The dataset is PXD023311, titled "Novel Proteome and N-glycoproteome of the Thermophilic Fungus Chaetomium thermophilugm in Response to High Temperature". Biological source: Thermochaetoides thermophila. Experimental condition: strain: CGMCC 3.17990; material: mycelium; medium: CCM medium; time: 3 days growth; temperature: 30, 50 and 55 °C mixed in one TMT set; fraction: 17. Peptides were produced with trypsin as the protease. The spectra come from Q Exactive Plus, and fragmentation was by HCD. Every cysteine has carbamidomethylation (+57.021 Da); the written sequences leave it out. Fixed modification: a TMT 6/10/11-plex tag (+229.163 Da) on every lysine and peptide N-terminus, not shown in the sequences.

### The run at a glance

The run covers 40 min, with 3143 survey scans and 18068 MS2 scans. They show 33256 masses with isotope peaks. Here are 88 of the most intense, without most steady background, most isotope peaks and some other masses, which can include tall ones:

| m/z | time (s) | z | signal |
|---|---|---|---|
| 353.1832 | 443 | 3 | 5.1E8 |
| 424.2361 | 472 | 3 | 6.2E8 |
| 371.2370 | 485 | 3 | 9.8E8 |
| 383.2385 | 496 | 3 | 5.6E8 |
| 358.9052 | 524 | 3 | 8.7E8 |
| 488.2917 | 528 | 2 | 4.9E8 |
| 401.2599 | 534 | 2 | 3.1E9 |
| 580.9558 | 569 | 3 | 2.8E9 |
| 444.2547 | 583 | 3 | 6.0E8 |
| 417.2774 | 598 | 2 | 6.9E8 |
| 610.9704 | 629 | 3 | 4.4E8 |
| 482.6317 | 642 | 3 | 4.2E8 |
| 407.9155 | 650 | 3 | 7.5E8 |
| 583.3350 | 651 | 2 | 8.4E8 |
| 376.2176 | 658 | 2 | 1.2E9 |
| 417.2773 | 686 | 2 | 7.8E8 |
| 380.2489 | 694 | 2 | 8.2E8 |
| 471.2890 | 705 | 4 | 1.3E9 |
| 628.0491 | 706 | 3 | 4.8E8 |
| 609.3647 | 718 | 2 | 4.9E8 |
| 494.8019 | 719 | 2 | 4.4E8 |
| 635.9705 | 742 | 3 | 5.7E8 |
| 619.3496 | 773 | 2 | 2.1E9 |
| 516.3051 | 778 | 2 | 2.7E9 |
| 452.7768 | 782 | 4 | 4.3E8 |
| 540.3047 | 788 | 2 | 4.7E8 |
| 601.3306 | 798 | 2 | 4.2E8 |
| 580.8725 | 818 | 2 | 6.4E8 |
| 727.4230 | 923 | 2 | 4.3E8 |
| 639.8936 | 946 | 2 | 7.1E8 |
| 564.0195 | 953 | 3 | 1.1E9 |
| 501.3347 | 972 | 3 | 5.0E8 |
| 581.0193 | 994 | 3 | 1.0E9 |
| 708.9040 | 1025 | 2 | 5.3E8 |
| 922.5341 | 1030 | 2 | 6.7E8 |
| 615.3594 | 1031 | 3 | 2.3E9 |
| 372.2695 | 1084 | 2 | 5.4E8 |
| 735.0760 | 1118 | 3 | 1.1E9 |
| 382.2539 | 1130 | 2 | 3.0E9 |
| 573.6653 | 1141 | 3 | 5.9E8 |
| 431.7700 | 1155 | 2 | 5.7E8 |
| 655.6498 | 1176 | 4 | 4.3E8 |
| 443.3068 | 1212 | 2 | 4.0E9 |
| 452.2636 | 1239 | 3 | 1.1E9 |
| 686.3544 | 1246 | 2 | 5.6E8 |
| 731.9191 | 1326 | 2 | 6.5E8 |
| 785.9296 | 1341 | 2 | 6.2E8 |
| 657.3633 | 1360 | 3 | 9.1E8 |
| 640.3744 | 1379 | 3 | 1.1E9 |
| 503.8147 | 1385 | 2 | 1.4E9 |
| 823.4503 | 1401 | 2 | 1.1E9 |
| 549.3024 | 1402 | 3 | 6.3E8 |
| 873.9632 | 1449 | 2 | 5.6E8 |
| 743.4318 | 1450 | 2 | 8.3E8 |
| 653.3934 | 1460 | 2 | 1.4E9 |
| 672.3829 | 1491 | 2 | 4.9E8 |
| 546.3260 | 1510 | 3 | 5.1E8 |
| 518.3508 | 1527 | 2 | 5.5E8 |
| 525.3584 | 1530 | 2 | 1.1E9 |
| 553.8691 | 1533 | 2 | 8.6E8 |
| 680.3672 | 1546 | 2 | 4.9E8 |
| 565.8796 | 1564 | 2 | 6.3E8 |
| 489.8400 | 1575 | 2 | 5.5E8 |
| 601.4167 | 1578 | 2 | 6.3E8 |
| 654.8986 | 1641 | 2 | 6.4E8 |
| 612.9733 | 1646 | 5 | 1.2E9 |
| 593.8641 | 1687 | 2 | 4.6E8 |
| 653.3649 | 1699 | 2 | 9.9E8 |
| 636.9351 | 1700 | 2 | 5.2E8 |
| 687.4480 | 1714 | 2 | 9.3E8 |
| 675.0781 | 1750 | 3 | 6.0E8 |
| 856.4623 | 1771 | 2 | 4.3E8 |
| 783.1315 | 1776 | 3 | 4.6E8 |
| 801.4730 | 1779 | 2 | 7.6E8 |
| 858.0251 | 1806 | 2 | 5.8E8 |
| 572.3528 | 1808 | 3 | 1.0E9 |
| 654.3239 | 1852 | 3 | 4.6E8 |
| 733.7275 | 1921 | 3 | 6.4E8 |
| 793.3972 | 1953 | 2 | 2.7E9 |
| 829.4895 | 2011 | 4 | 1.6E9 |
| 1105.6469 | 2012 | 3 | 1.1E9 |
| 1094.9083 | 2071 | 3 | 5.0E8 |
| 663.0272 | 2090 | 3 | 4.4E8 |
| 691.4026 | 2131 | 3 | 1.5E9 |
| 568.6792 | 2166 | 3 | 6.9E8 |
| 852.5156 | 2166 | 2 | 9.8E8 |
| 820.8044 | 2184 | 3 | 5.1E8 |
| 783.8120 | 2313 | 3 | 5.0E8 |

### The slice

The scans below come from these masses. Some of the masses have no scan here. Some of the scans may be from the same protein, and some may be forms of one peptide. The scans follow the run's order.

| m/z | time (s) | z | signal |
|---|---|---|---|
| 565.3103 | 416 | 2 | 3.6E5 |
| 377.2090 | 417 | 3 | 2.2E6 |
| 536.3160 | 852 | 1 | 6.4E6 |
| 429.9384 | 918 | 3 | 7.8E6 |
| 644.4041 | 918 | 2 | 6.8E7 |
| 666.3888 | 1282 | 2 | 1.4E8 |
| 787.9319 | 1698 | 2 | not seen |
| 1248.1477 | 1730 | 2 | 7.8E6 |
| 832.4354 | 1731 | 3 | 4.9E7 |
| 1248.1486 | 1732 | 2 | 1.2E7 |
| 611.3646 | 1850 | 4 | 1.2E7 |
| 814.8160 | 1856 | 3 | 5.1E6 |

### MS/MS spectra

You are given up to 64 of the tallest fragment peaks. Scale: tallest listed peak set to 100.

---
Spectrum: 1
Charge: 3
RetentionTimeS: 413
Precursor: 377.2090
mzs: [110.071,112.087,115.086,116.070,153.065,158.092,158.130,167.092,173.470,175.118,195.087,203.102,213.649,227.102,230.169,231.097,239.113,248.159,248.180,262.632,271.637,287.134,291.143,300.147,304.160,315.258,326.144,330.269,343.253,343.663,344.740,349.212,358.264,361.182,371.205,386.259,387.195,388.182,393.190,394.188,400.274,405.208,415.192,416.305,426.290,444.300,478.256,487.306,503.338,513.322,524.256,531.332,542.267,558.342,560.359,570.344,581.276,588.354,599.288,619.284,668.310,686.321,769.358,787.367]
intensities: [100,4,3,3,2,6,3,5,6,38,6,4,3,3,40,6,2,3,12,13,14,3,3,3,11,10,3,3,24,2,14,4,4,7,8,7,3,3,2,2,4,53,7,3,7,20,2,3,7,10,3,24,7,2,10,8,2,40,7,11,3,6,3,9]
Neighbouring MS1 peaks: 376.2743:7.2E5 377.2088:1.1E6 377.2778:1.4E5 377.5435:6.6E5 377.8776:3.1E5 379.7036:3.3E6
Likeliest peptide: LTSGHTER
Confidence: 0.99
Could also be: n/a
Protein: Putative heat shock protein (CTHT_0058070, G0SCQ6, Chaetomium thermophilum)
Fragment assignments: imm(H) at 110.07; imm(R-NH3) at 112.09; y1-NH3 at 158.09; GH-CO internal at 167.09; y1 at 175.12; GH internal at 195.09; TE-CO internal at 203.10; intact tag at 230.17; TE internal at 231.10; HT internal at 239.11; y4-H2O^2 at 262.63; y4^2 at 271.64; y2-NH3 at 287.13; y5-H2O^2 at 291.14; y5^2 at 300.15; y2 at 304.16; a1 at 315.26; b1 at 343.25; y6^2 at 343.66; prec-H2O^3 at 371.21; y3-H2O at 387.20; y3-NH3 at 388.18; y7^2 at 394.19; y3 at 405.21; a2 at 416.31; b2-H2O at 426.29; b2 at 444.30; b7^2 at 478.26; a3 at 503.34; b3-H2O at 513.32; y4-H2O at 524.26; b3 at 531.33; y4 at 542.27; a4 at 560.36; b4-H2O at 570.34; y5-H2O at 581.28; b4 at 588.35; y5 at 599.29; y6-H2O at 668.31; y6 at 686.32; y7-H2O at 769.36; y7 at 787.37

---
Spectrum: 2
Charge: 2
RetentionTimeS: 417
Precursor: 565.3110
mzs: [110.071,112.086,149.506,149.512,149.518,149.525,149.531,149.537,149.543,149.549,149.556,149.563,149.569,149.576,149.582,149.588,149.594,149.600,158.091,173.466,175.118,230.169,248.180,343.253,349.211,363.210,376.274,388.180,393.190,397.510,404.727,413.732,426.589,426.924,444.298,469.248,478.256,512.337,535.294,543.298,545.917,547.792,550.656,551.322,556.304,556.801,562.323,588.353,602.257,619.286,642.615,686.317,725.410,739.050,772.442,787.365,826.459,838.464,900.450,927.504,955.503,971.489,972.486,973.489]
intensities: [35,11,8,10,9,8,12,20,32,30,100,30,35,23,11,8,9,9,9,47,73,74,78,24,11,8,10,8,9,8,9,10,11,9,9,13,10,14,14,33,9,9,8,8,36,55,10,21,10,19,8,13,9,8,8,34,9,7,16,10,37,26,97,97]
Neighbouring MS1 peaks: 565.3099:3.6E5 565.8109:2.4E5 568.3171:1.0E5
The same neutral mass as scan 1, in a different charge state and at about the same time. Recurring here: that scan's b1, b2, b4, b7^2, y1, y6 and y7.
Likeliest peptide: LTSGHTER
Confidence: 0.98
Could also be: n/a
Protein: Putative heat shock protein (CTHT_0058070, G0SCQ6, Chaetomium thermophilum)
Fragment assignments: imm(H) at 110.07; imm(R-NH3) at 112.09; y1-NH3 at 158.09; y1 at 175.12; intact tag at 230.17; b1 at 343.25; b5^2 at 363.21; y3-NH3 at 388.18; b6-H2O^2 at 404.73; b6^2 at 413.73; b2 at 444.30; b7-H2O^2 at 469.25; b7^2 at 478.26; prec-H2O^2 at 556.30; prec-NH3^2 at 556.80; b4 at 588.35; y6 at 686.32; b5 at 725.41; y7 at 787.37; b6 at 826.46; a7 at 927.50; b7 at 955.50

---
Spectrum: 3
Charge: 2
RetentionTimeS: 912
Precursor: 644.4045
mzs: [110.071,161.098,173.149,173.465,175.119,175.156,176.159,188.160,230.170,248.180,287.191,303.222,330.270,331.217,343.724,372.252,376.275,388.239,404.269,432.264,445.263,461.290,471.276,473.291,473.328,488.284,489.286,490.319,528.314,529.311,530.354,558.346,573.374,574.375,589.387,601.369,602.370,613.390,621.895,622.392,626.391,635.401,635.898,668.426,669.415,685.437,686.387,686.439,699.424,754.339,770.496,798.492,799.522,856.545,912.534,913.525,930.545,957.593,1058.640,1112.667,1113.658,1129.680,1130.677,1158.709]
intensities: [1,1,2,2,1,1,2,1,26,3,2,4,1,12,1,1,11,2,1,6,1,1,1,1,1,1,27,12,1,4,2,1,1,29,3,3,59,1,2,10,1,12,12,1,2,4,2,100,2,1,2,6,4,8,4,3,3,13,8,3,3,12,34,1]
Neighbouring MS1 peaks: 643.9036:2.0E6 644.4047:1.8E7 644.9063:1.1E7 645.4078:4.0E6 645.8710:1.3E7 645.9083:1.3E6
Likeliest peptide: TTGIPVNK
Confidence: 0.99
Could also be: n/a
Protein: Putative heat shock protein (CTHT_0058070, G0SCQ6, Chaetomium thermophilum)
Fragment assignments: intact tag at 230.17; a1 at 303.22; b1 at 331.22; y4^2 at 343.72; y1 at 376.28; a2 at 404.27; b2 at 432.26; a3 at 461.29; b3-H2O at 471.28; y2-NH3 at 473.29; b3 at 489.29; y2 at 490.32; a4 at 574.38; y3 at 589.39; b4 at 602.37; prec-H2O^2 at 635.40; prec-NH3^2 at 635.90; y4-H2O at 668.43; y4-NH3 at 669.42; y4 at 686.44; b5 at 699.42; a6 at 770.50; b6 at 798.49; y5 at 799.52; y6 at 856.55; b7 at 912.53; y7 at 957.59

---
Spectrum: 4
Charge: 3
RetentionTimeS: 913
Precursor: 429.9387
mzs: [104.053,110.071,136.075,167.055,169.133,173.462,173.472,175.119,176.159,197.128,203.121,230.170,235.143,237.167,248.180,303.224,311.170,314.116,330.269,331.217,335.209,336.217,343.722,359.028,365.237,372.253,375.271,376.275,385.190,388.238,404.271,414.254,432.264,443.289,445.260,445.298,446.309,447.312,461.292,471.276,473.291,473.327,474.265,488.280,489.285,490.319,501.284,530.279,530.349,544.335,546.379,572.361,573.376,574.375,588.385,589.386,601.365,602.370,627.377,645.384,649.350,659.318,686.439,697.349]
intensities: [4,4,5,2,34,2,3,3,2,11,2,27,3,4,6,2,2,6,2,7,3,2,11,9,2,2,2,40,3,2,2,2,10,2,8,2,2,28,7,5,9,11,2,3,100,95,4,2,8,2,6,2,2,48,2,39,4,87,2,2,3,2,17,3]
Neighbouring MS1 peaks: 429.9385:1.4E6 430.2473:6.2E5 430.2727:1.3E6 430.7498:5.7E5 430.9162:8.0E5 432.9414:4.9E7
Same neutral mass as scan 3, at another charge and at about the same time. The peaks in common include scan 3's b2, b3, b4, y1, y2, y3, y4 and y4^2.
Likeliest peptide: TTGIPVNK
Confidence: 0.99
Could also be: n/a
Protein: Putative heat shock protein (CTHT_0058070, G0SCQ6, Chaetomium thermophilum)
Fragment assignments: PV-CO internal at 169.13; PV internal at 197.13; intact tag at 230.17; a1 at 303.22; PVN internal at 311.17; b1 at 331.22; y4-NH3^2 at 335.21; y4^2 at 343.72; y1 at 376.28; a2 at 404.27; b2-H2O at 414.25; b2 at 432.26; a3 at 461.29; b3-H2O at 471.28; y2-NH3 at 473.29; b3 at 489.29; y2 at 490.32; y3-NH3 at 572.36; a4 at 574.38; y3 at 589.39; b4 at 602.37; y4 at 686.44

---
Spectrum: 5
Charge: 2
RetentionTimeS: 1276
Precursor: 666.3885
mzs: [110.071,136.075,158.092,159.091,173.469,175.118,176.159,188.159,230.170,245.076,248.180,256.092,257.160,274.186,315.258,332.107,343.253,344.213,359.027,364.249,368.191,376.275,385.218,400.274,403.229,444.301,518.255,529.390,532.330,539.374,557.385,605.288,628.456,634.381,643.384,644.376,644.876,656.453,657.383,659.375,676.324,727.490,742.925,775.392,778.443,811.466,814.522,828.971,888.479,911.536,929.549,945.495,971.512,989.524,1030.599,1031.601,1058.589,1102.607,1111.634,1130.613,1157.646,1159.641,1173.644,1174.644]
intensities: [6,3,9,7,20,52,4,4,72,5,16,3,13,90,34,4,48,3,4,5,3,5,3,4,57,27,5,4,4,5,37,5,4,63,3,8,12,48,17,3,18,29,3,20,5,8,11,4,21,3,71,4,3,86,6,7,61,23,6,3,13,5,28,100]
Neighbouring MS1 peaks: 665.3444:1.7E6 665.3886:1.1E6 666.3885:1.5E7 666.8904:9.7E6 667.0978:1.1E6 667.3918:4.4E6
Likeliest peptide: ITLVASDEVR
Confidence: 0.99
Could also be: n/a
Protein: Putative heat shock protein (CTHT_0058070, G0SCQ6, Chaetomium thermophilum)
Fragment assignments: y1-NH3 at 158.09; y1 at 175.12; intact tag at 230.17; DE internal at 245.08; y2-NH3 at 257.16; y2 at 274.19; a1 at 315.26; SDE internal at 332.11; b1 at 343.25; y3-H2O at 385.22; y3 at 403.23; b2 at 444.30; y4 at 518.26; a3 at 529.39; b3-H2O at 539.37; b3 at 557.39; y5 at 605.29; a4 at 628.46; b4 at 656.45; prec-H2O^2 at 657.38; y6 at 676.32; b5 at 727.49; y7 at 775.39; b6 at 814.52; y8 at 888.48; b7-H2O at 911.54; b7 at 929.55; y9-H2O at 971.51; y9 at 989.52; a8 at 1030.60; a8 iso1 at 1031.60; b8 at 1058.59

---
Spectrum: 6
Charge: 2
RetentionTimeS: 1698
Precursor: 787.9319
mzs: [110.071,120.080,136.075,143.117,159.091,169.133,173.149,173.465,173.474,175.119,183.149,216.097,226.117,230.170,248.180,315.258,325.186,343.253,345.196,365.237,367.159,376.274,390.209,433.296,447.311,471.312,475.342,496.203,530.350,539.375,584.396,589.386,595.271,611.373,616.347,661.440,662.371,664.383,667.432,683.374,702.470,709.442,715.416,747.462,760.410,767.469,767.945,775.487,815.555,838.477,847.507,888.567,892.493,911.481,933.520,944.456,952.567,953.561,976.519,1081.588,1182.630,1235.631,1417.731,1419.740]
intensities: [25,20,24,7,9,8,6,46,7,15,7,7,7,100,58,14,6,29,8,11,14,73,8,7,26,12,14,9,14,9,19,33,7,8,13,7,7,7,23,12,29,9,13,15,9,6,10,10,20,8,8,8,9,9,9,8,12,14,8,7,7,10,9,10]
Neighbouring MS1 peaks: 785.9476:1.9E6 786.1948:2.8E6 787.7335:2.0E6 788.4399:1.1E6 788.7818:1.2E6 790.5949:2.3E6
Likeliest peptide: YTGIIDCFK
Confidence: 0.99
Could also be: n/a
Protein: ADP/ATP translocase (CTHT_0015330, G0S1Y8, Chaetomium thermophilum)
Fragment assignments: imm(F) at 120.08; imm(Y) at 136.08; intact tag at 230.17; a1 at 365.24; y1 at 376.27; b4 at 664.38; y3 at 683.37; b6 at 892.49; y5 at 911.48; y7 at 1081.59; y8 at 1182.63

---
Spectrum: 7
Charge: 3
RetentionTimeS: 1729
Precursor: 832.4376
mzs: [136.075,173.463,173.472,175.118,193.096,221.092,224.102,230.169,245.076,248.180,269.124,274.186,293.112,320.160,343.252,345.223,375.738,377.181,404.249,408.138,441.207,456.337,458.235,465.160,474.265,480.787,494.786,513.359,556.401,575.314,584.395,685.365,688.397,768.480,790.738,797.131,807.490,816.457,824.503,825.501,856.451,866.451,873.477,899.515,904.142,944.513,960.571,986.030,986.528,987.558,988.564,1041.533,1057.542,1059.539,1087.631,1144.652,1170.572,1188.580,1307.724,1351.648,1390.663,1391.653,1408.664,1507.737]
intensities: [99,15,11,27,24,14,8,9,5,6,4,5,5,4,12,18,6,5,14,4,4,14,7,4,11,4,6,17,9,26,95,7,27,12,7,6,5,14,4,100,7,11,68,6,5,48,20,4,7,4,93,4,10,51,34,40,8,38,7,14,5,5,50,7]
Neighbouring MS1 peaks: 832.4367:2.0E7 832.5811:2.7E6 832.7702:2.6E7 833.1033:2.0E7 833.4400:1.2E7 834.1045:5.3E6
Likeliest peptide: LIGAPSGYVGYEDAGQLTEAVR
Confidence: 0.99
Could also be: n/a
Protein: Putative heat shock protein (CTHT_0058070, G0SCQ6, Chaetomium thermophilum)
Fragment assignments: imm(Y) at 136.08; y1 at 175.12; GY-CO internal at 193.10; GY internal at 221.09; intact tag at 230.17; ED internal at 245.08; y2 at 274.19; YE internal at 293.11; GYV internal at 320.16; b1 at 343.25; y3 at 345.22; GYVG internal at 377.18; YED internal at 408.14; b2 at 456.34; GYED internal at 465.16; y4 at 474.27; b3 at 513.36; a4 at 556.40; y5 at 575.31; b4 at 584.40; y6 at 688.40; b6 at 768.48; b7-H2O at 807.49; y7 at 816.46; b7 at 825.50; y8-NH3 at 856.45; y8 at 873.48; y9 at 944.51; a8 at 960.57; b8 at 988.56; y10-H2O at 1041.53; y10 at 1059.54; b9 at 1087.63; b10 at 1144.65; y11-H2O at 1170.57; y11 at 1188.58; b11 at 1307.72; y12 at 1351.65; y13-H2O at 1390.66; y13 at 1408.66; y14 at 1507.74

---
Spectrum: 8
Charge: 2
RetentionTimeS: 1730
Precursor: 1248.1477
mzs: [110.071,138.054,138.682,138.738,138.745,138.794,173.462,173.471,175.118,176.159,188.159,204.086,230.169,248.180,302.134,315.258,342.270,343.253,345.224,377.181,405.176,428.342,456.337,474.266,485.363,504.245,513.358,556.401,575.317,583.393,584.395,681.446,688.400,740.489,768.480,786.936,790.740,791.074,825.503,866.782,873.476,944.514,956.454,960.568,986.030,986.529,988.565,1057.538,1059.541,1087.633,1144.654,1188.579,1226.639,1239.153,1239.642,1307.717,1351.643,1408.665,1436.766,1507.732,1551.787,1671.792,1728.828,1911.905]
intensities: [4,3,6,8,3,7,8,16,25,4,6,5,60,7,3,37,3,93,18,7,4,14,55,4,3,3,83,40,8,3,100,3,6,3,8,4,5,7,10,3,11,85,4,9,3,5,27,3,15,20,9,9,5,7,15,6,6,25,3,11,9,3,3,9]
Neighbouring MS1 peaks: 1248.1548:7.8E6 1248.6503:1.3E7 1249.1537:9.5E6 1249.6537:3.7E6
The same neutral mass as scan 7, in a different charge state and at about the same time. Shared peaks include scan 7's y6, y8, y9, y10, y11, y12, y13 and y14.
Likeliest peptide: LIGAPSGYVGYEDAGQLTEAVR
Confidence: 0.99
Could also be: n/a
Protein: Putative heat shock protein (CTHT_0058070, G0SCQ6, Chaetomium thermophilum)
Fragment assignments: y1 at 175.12; intact tag at 230.17; TEA internal at 302.13; a1 at 315.26; b1 at 343.25; y3 at 345.22; GYVG internal at 377.18; PSGY internal at 405.18; a2 at 428.34; b2 at 456.34; y4 at 474.27; a3 at 485.36; PSGYV internal at 504.25; b3 at 513.36; a4 at 556.40; y5 at 575.32; b4 at 584.40; b5 at 681.45; y6 at 688.40; a6 at 740.49; b6 at 768.48; b7 at 825.50; y8 at 873.48; y9 at 944.51; y18^2 at 956.45; a8 at 960.57; b8 at 988.57; y10 at 1059.54; b9 at 1087.63; b10 at 1144.65; y11 at 1188.58; prec-H2O^2 at 1239.15; prec-NH3^2 at 1239.64; b11 at 1307.72; y12 at 1351.64; y13 at 1408.67; b12 at 1436.77; y14 at 1507.73; b13 at 1551.79; y18 at 1911.91

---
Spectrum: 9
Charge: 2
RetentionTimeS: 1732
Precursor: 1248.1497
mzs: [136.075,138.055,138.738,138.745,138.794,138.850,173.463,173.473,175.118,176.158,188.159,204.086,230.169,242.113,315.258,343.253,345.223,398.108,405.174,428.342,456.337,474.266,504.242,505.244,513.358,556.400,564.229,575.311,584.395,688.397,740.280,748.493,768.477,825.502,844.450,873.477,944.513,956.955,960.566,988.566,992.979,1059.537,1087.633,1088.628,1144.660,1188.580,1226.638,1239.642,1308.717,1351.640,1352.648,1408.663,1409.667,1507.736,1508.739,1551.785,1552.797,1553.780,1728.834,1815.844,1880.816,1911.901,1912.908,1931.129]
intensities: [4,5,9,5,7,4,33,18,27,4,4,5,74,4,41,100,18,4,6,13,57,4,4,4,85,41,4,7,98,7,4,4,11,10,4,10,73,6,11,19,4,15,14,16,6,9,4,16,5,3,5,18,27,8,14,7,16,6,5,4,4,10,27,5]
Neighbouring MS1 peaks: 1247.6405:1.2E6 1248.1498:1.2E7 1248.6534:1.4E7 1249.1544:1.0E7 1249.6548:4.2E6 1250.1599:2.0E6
Same precursor as scan 8 and at about the same time. Recurring here: scan 8's y8, y9, y10, y11, y12, y13, y14 and y18.
Likeliest peptide: LIGAPSGYVGYEDAGQLTEAVR
Confidence: 0.99
Could also be: n/a
Protein: Putative heat shock protein (CTHT_0058070, G0SCQ6, Chaetomium thermophilum)
Fragment assignments: imm(Y) at 136.08; y1 at 175.12; intact tag at 230.17; PSG internal at 242.11; a1 at 315.26; b1 at 343.25; y3 at 345.22; PSGY internal at 405.17; a2 at 428.34; b2 at 456.34; y4 at 474.27; PSGYV internal at 504.24; b3 at 513.36; a4 at 556.40; y5 at 575.31; b4 at 584.40; y6 at 688.40; b6 at 768.48; b7 at 825.50; y8 at 873.48; y9 at 944.51; a8 at 960.57; b8 at 988.57; y10 at 1059.54; b9 at 1087.63; b9 iso1 at 1088.63; b10 at 1144.66; y11 at 1188.58; prec-NH3^2 at 1239.64; y12 at 1351.64; y12 iso1 at 1352.65; y13 at 1408.66; y13 iso1 at 1409.67; y14 at 1507.74; y14 iso1 at 1508.74; b13 at 1551.79; y18 at 1911.90

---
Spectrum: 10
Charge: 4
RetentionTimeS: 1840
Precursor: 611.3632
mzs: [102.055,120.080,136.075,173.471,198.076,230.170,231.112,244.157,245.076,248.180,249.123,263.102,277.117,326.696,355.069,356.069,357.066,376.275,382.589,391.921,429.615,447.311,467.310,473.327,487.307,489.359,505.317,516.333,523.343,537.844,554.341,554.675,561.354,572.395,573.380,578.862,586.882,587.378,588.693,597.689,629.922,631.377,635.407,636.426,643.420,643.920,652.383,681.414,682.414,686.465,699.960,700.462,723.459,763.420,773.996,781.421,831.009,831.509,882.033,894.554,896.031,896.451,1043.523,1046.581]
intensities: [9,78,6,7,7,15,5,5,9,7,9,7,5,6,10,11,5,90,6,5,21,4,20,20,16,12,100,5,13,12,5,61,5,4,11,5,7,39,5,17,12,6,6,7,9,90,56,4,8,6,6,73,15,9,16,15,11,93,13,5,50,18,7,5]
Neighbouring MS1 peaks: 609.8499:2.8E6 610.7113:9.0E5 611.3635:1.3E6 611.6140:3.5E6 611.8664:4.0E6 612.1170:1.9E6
Likeliest peptide: RKPYAVLLFDEFEK
Confidence: 0.99
Could also be: n/a
Protein: Putative heat shock protein (CTHT_0058070, G0SCQ6, Chaetomium thermophilum)
Fragment assignments: imm(E) at 102.06; imm(F) at 120.08; imm(Y) at 136.08; intact tag at 230.17; y2-H2O^2 at 244.16; DE internal at 245.08; EF-CO internal at 249.12; FD internal at 263.10; EF internal at 277.12; y3^2 at 326.70; y1 at 376.28; b6^3 at 391.92; b7^3 at 429.62; b8^3 at 467.31; y2-H2O at 487.31; y2 at 505.32; b9^3 at 516.33; b5^2 at 537.84; b10^3 at 554.68; b6-NH3^2 at 578.86; b6^2 at 587.38; b11^3 at 597.69; b7-NH3^2 at 635.41; b7^2 at 643.92; y3 at 652.38; b8^2 at 700.46; y4-H2O at 763.42; b9^2 at 774.00; y4 at 781.42; b10^2 at 831.51; b11^2 at 896.03; y5 at 896.45; y6 at 1043.52

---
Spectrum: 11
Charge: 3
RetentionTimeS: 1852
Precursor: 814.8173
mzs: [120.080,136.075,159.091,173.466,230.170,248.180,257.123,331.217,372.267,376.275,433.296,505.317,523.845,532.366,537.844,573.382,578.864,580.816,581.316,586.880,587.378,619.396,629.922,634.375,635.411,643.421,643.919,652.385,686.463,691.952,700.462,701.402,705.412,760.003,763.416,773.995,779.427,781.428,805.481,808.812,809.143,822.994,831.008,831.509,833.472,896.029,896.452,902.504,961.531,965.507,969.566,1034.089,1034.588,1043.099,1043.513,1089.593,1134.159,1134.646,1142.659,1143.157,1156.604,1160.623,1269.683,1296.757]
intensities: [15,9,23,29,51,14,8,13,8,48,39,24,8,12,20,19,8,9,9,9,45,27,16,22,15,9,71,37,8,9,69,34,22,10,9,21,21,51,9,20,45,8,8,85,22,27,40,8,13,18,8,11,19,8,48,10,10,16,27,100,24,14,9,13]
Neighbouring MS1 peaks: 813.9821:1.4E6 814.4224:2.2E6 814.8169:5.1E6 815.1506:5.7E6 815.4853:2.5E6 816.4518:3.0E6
Same neutral mass as scan 10, in a different charge state and at about the same time. Shared peaks include scan 10's b10^2, b11^2, y1, y2, y3, y4, y5 and y6.
Likeliest peptide: RKPYAVLLFDEFEK
Confidence: 0.99
Could also be: n/a
Protein: Putative heat shock protein (CTHT_0058070, G0SCQ6, Chaetomium thermophilum)
Fragment assignments: imm(F) at 120.08; imm(Y) at 136.08; intact tag at 230.17; b2^2 at 372.27; y1 at 376.28; y2 at 505.32; b5^2 at 537.84; b6-NH3^2 at 578.86; b6^2 at 587.38; y3-H2O at 634.38; b7-NH3^2 at 635.41; b7^2 at 643.92; y3 at 652.39; b8-NH3^2 at 691.95; b8^2 at 700.46; y4-H2O at 763.42; b9^2 at 774.00; y4 at 781.43; prec-H2O^3 at 808.81; prec-NH3^3 at 809.14; b10-NH3^2 at 822.99; b10^2 at 831.51; b11^2 at 896.03; y5 at 896.45; b12^2 at 969.57; b13^2 at 1034.09; b13^2 iso1 at 1034.59; y6 at 1043.51; y7 at 1156.60; y8 at 1269.68

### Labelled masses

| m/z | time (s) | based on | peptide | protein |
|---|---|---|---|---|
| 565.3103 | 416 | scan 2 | LTSGHTER | Putative heat shock protein (G0SCQ6) |
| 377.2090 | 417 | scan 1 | LTSGHTER | Putative heat shock protein (G0SCQ6) |
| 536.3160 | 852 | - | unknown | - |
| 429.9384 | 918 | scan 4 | TTGIPVNK | Putative heat shock protein (G0SCQ6) |
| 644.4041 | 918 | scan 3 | TTGIPVNK | Putative heat shock protein (G0SCQ6) |
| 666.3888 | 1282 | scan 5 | ITLVASDEVR | Putative heat shock protein (G0SCQ6) |
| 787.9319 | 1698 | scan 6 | YTGIIDCFK | ADP/ATP translocase (G0S1Y8) |
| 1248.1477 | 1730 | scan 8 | LIGAPSGYVGYEDAGQLTEAVR | Putative heat shock protein (G0SCQ6) |
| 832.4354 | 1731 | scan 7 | LIGAPSGYVGYEDAGQLTEAVR | Putative heat shock protein (G0SCQ6) |
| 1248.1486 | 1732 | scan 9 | LIGAPSGYVGYEDAGQLTEAVR | Putative heat shock protein (G0SCQ6) |
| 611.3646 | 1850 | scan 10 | RKPYAVLLFDEFEK | Putative heat shock protein (G0SCQ6) |
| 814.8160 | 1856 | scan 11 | RKPYAVLLFDEFEK | Putative heat shock protein (G0SCQ6) |

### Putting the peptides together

- Scans 1, 2, 3, 4, 5, 7, 8, 9, 10 and 11: 5 peptides of Putative heat shock protein (CTHT_0058070, G0SCQ6, Chaetomium thermophilum). These scans cover residues 463-478, 566-601 and 720-729 of its 802 residues.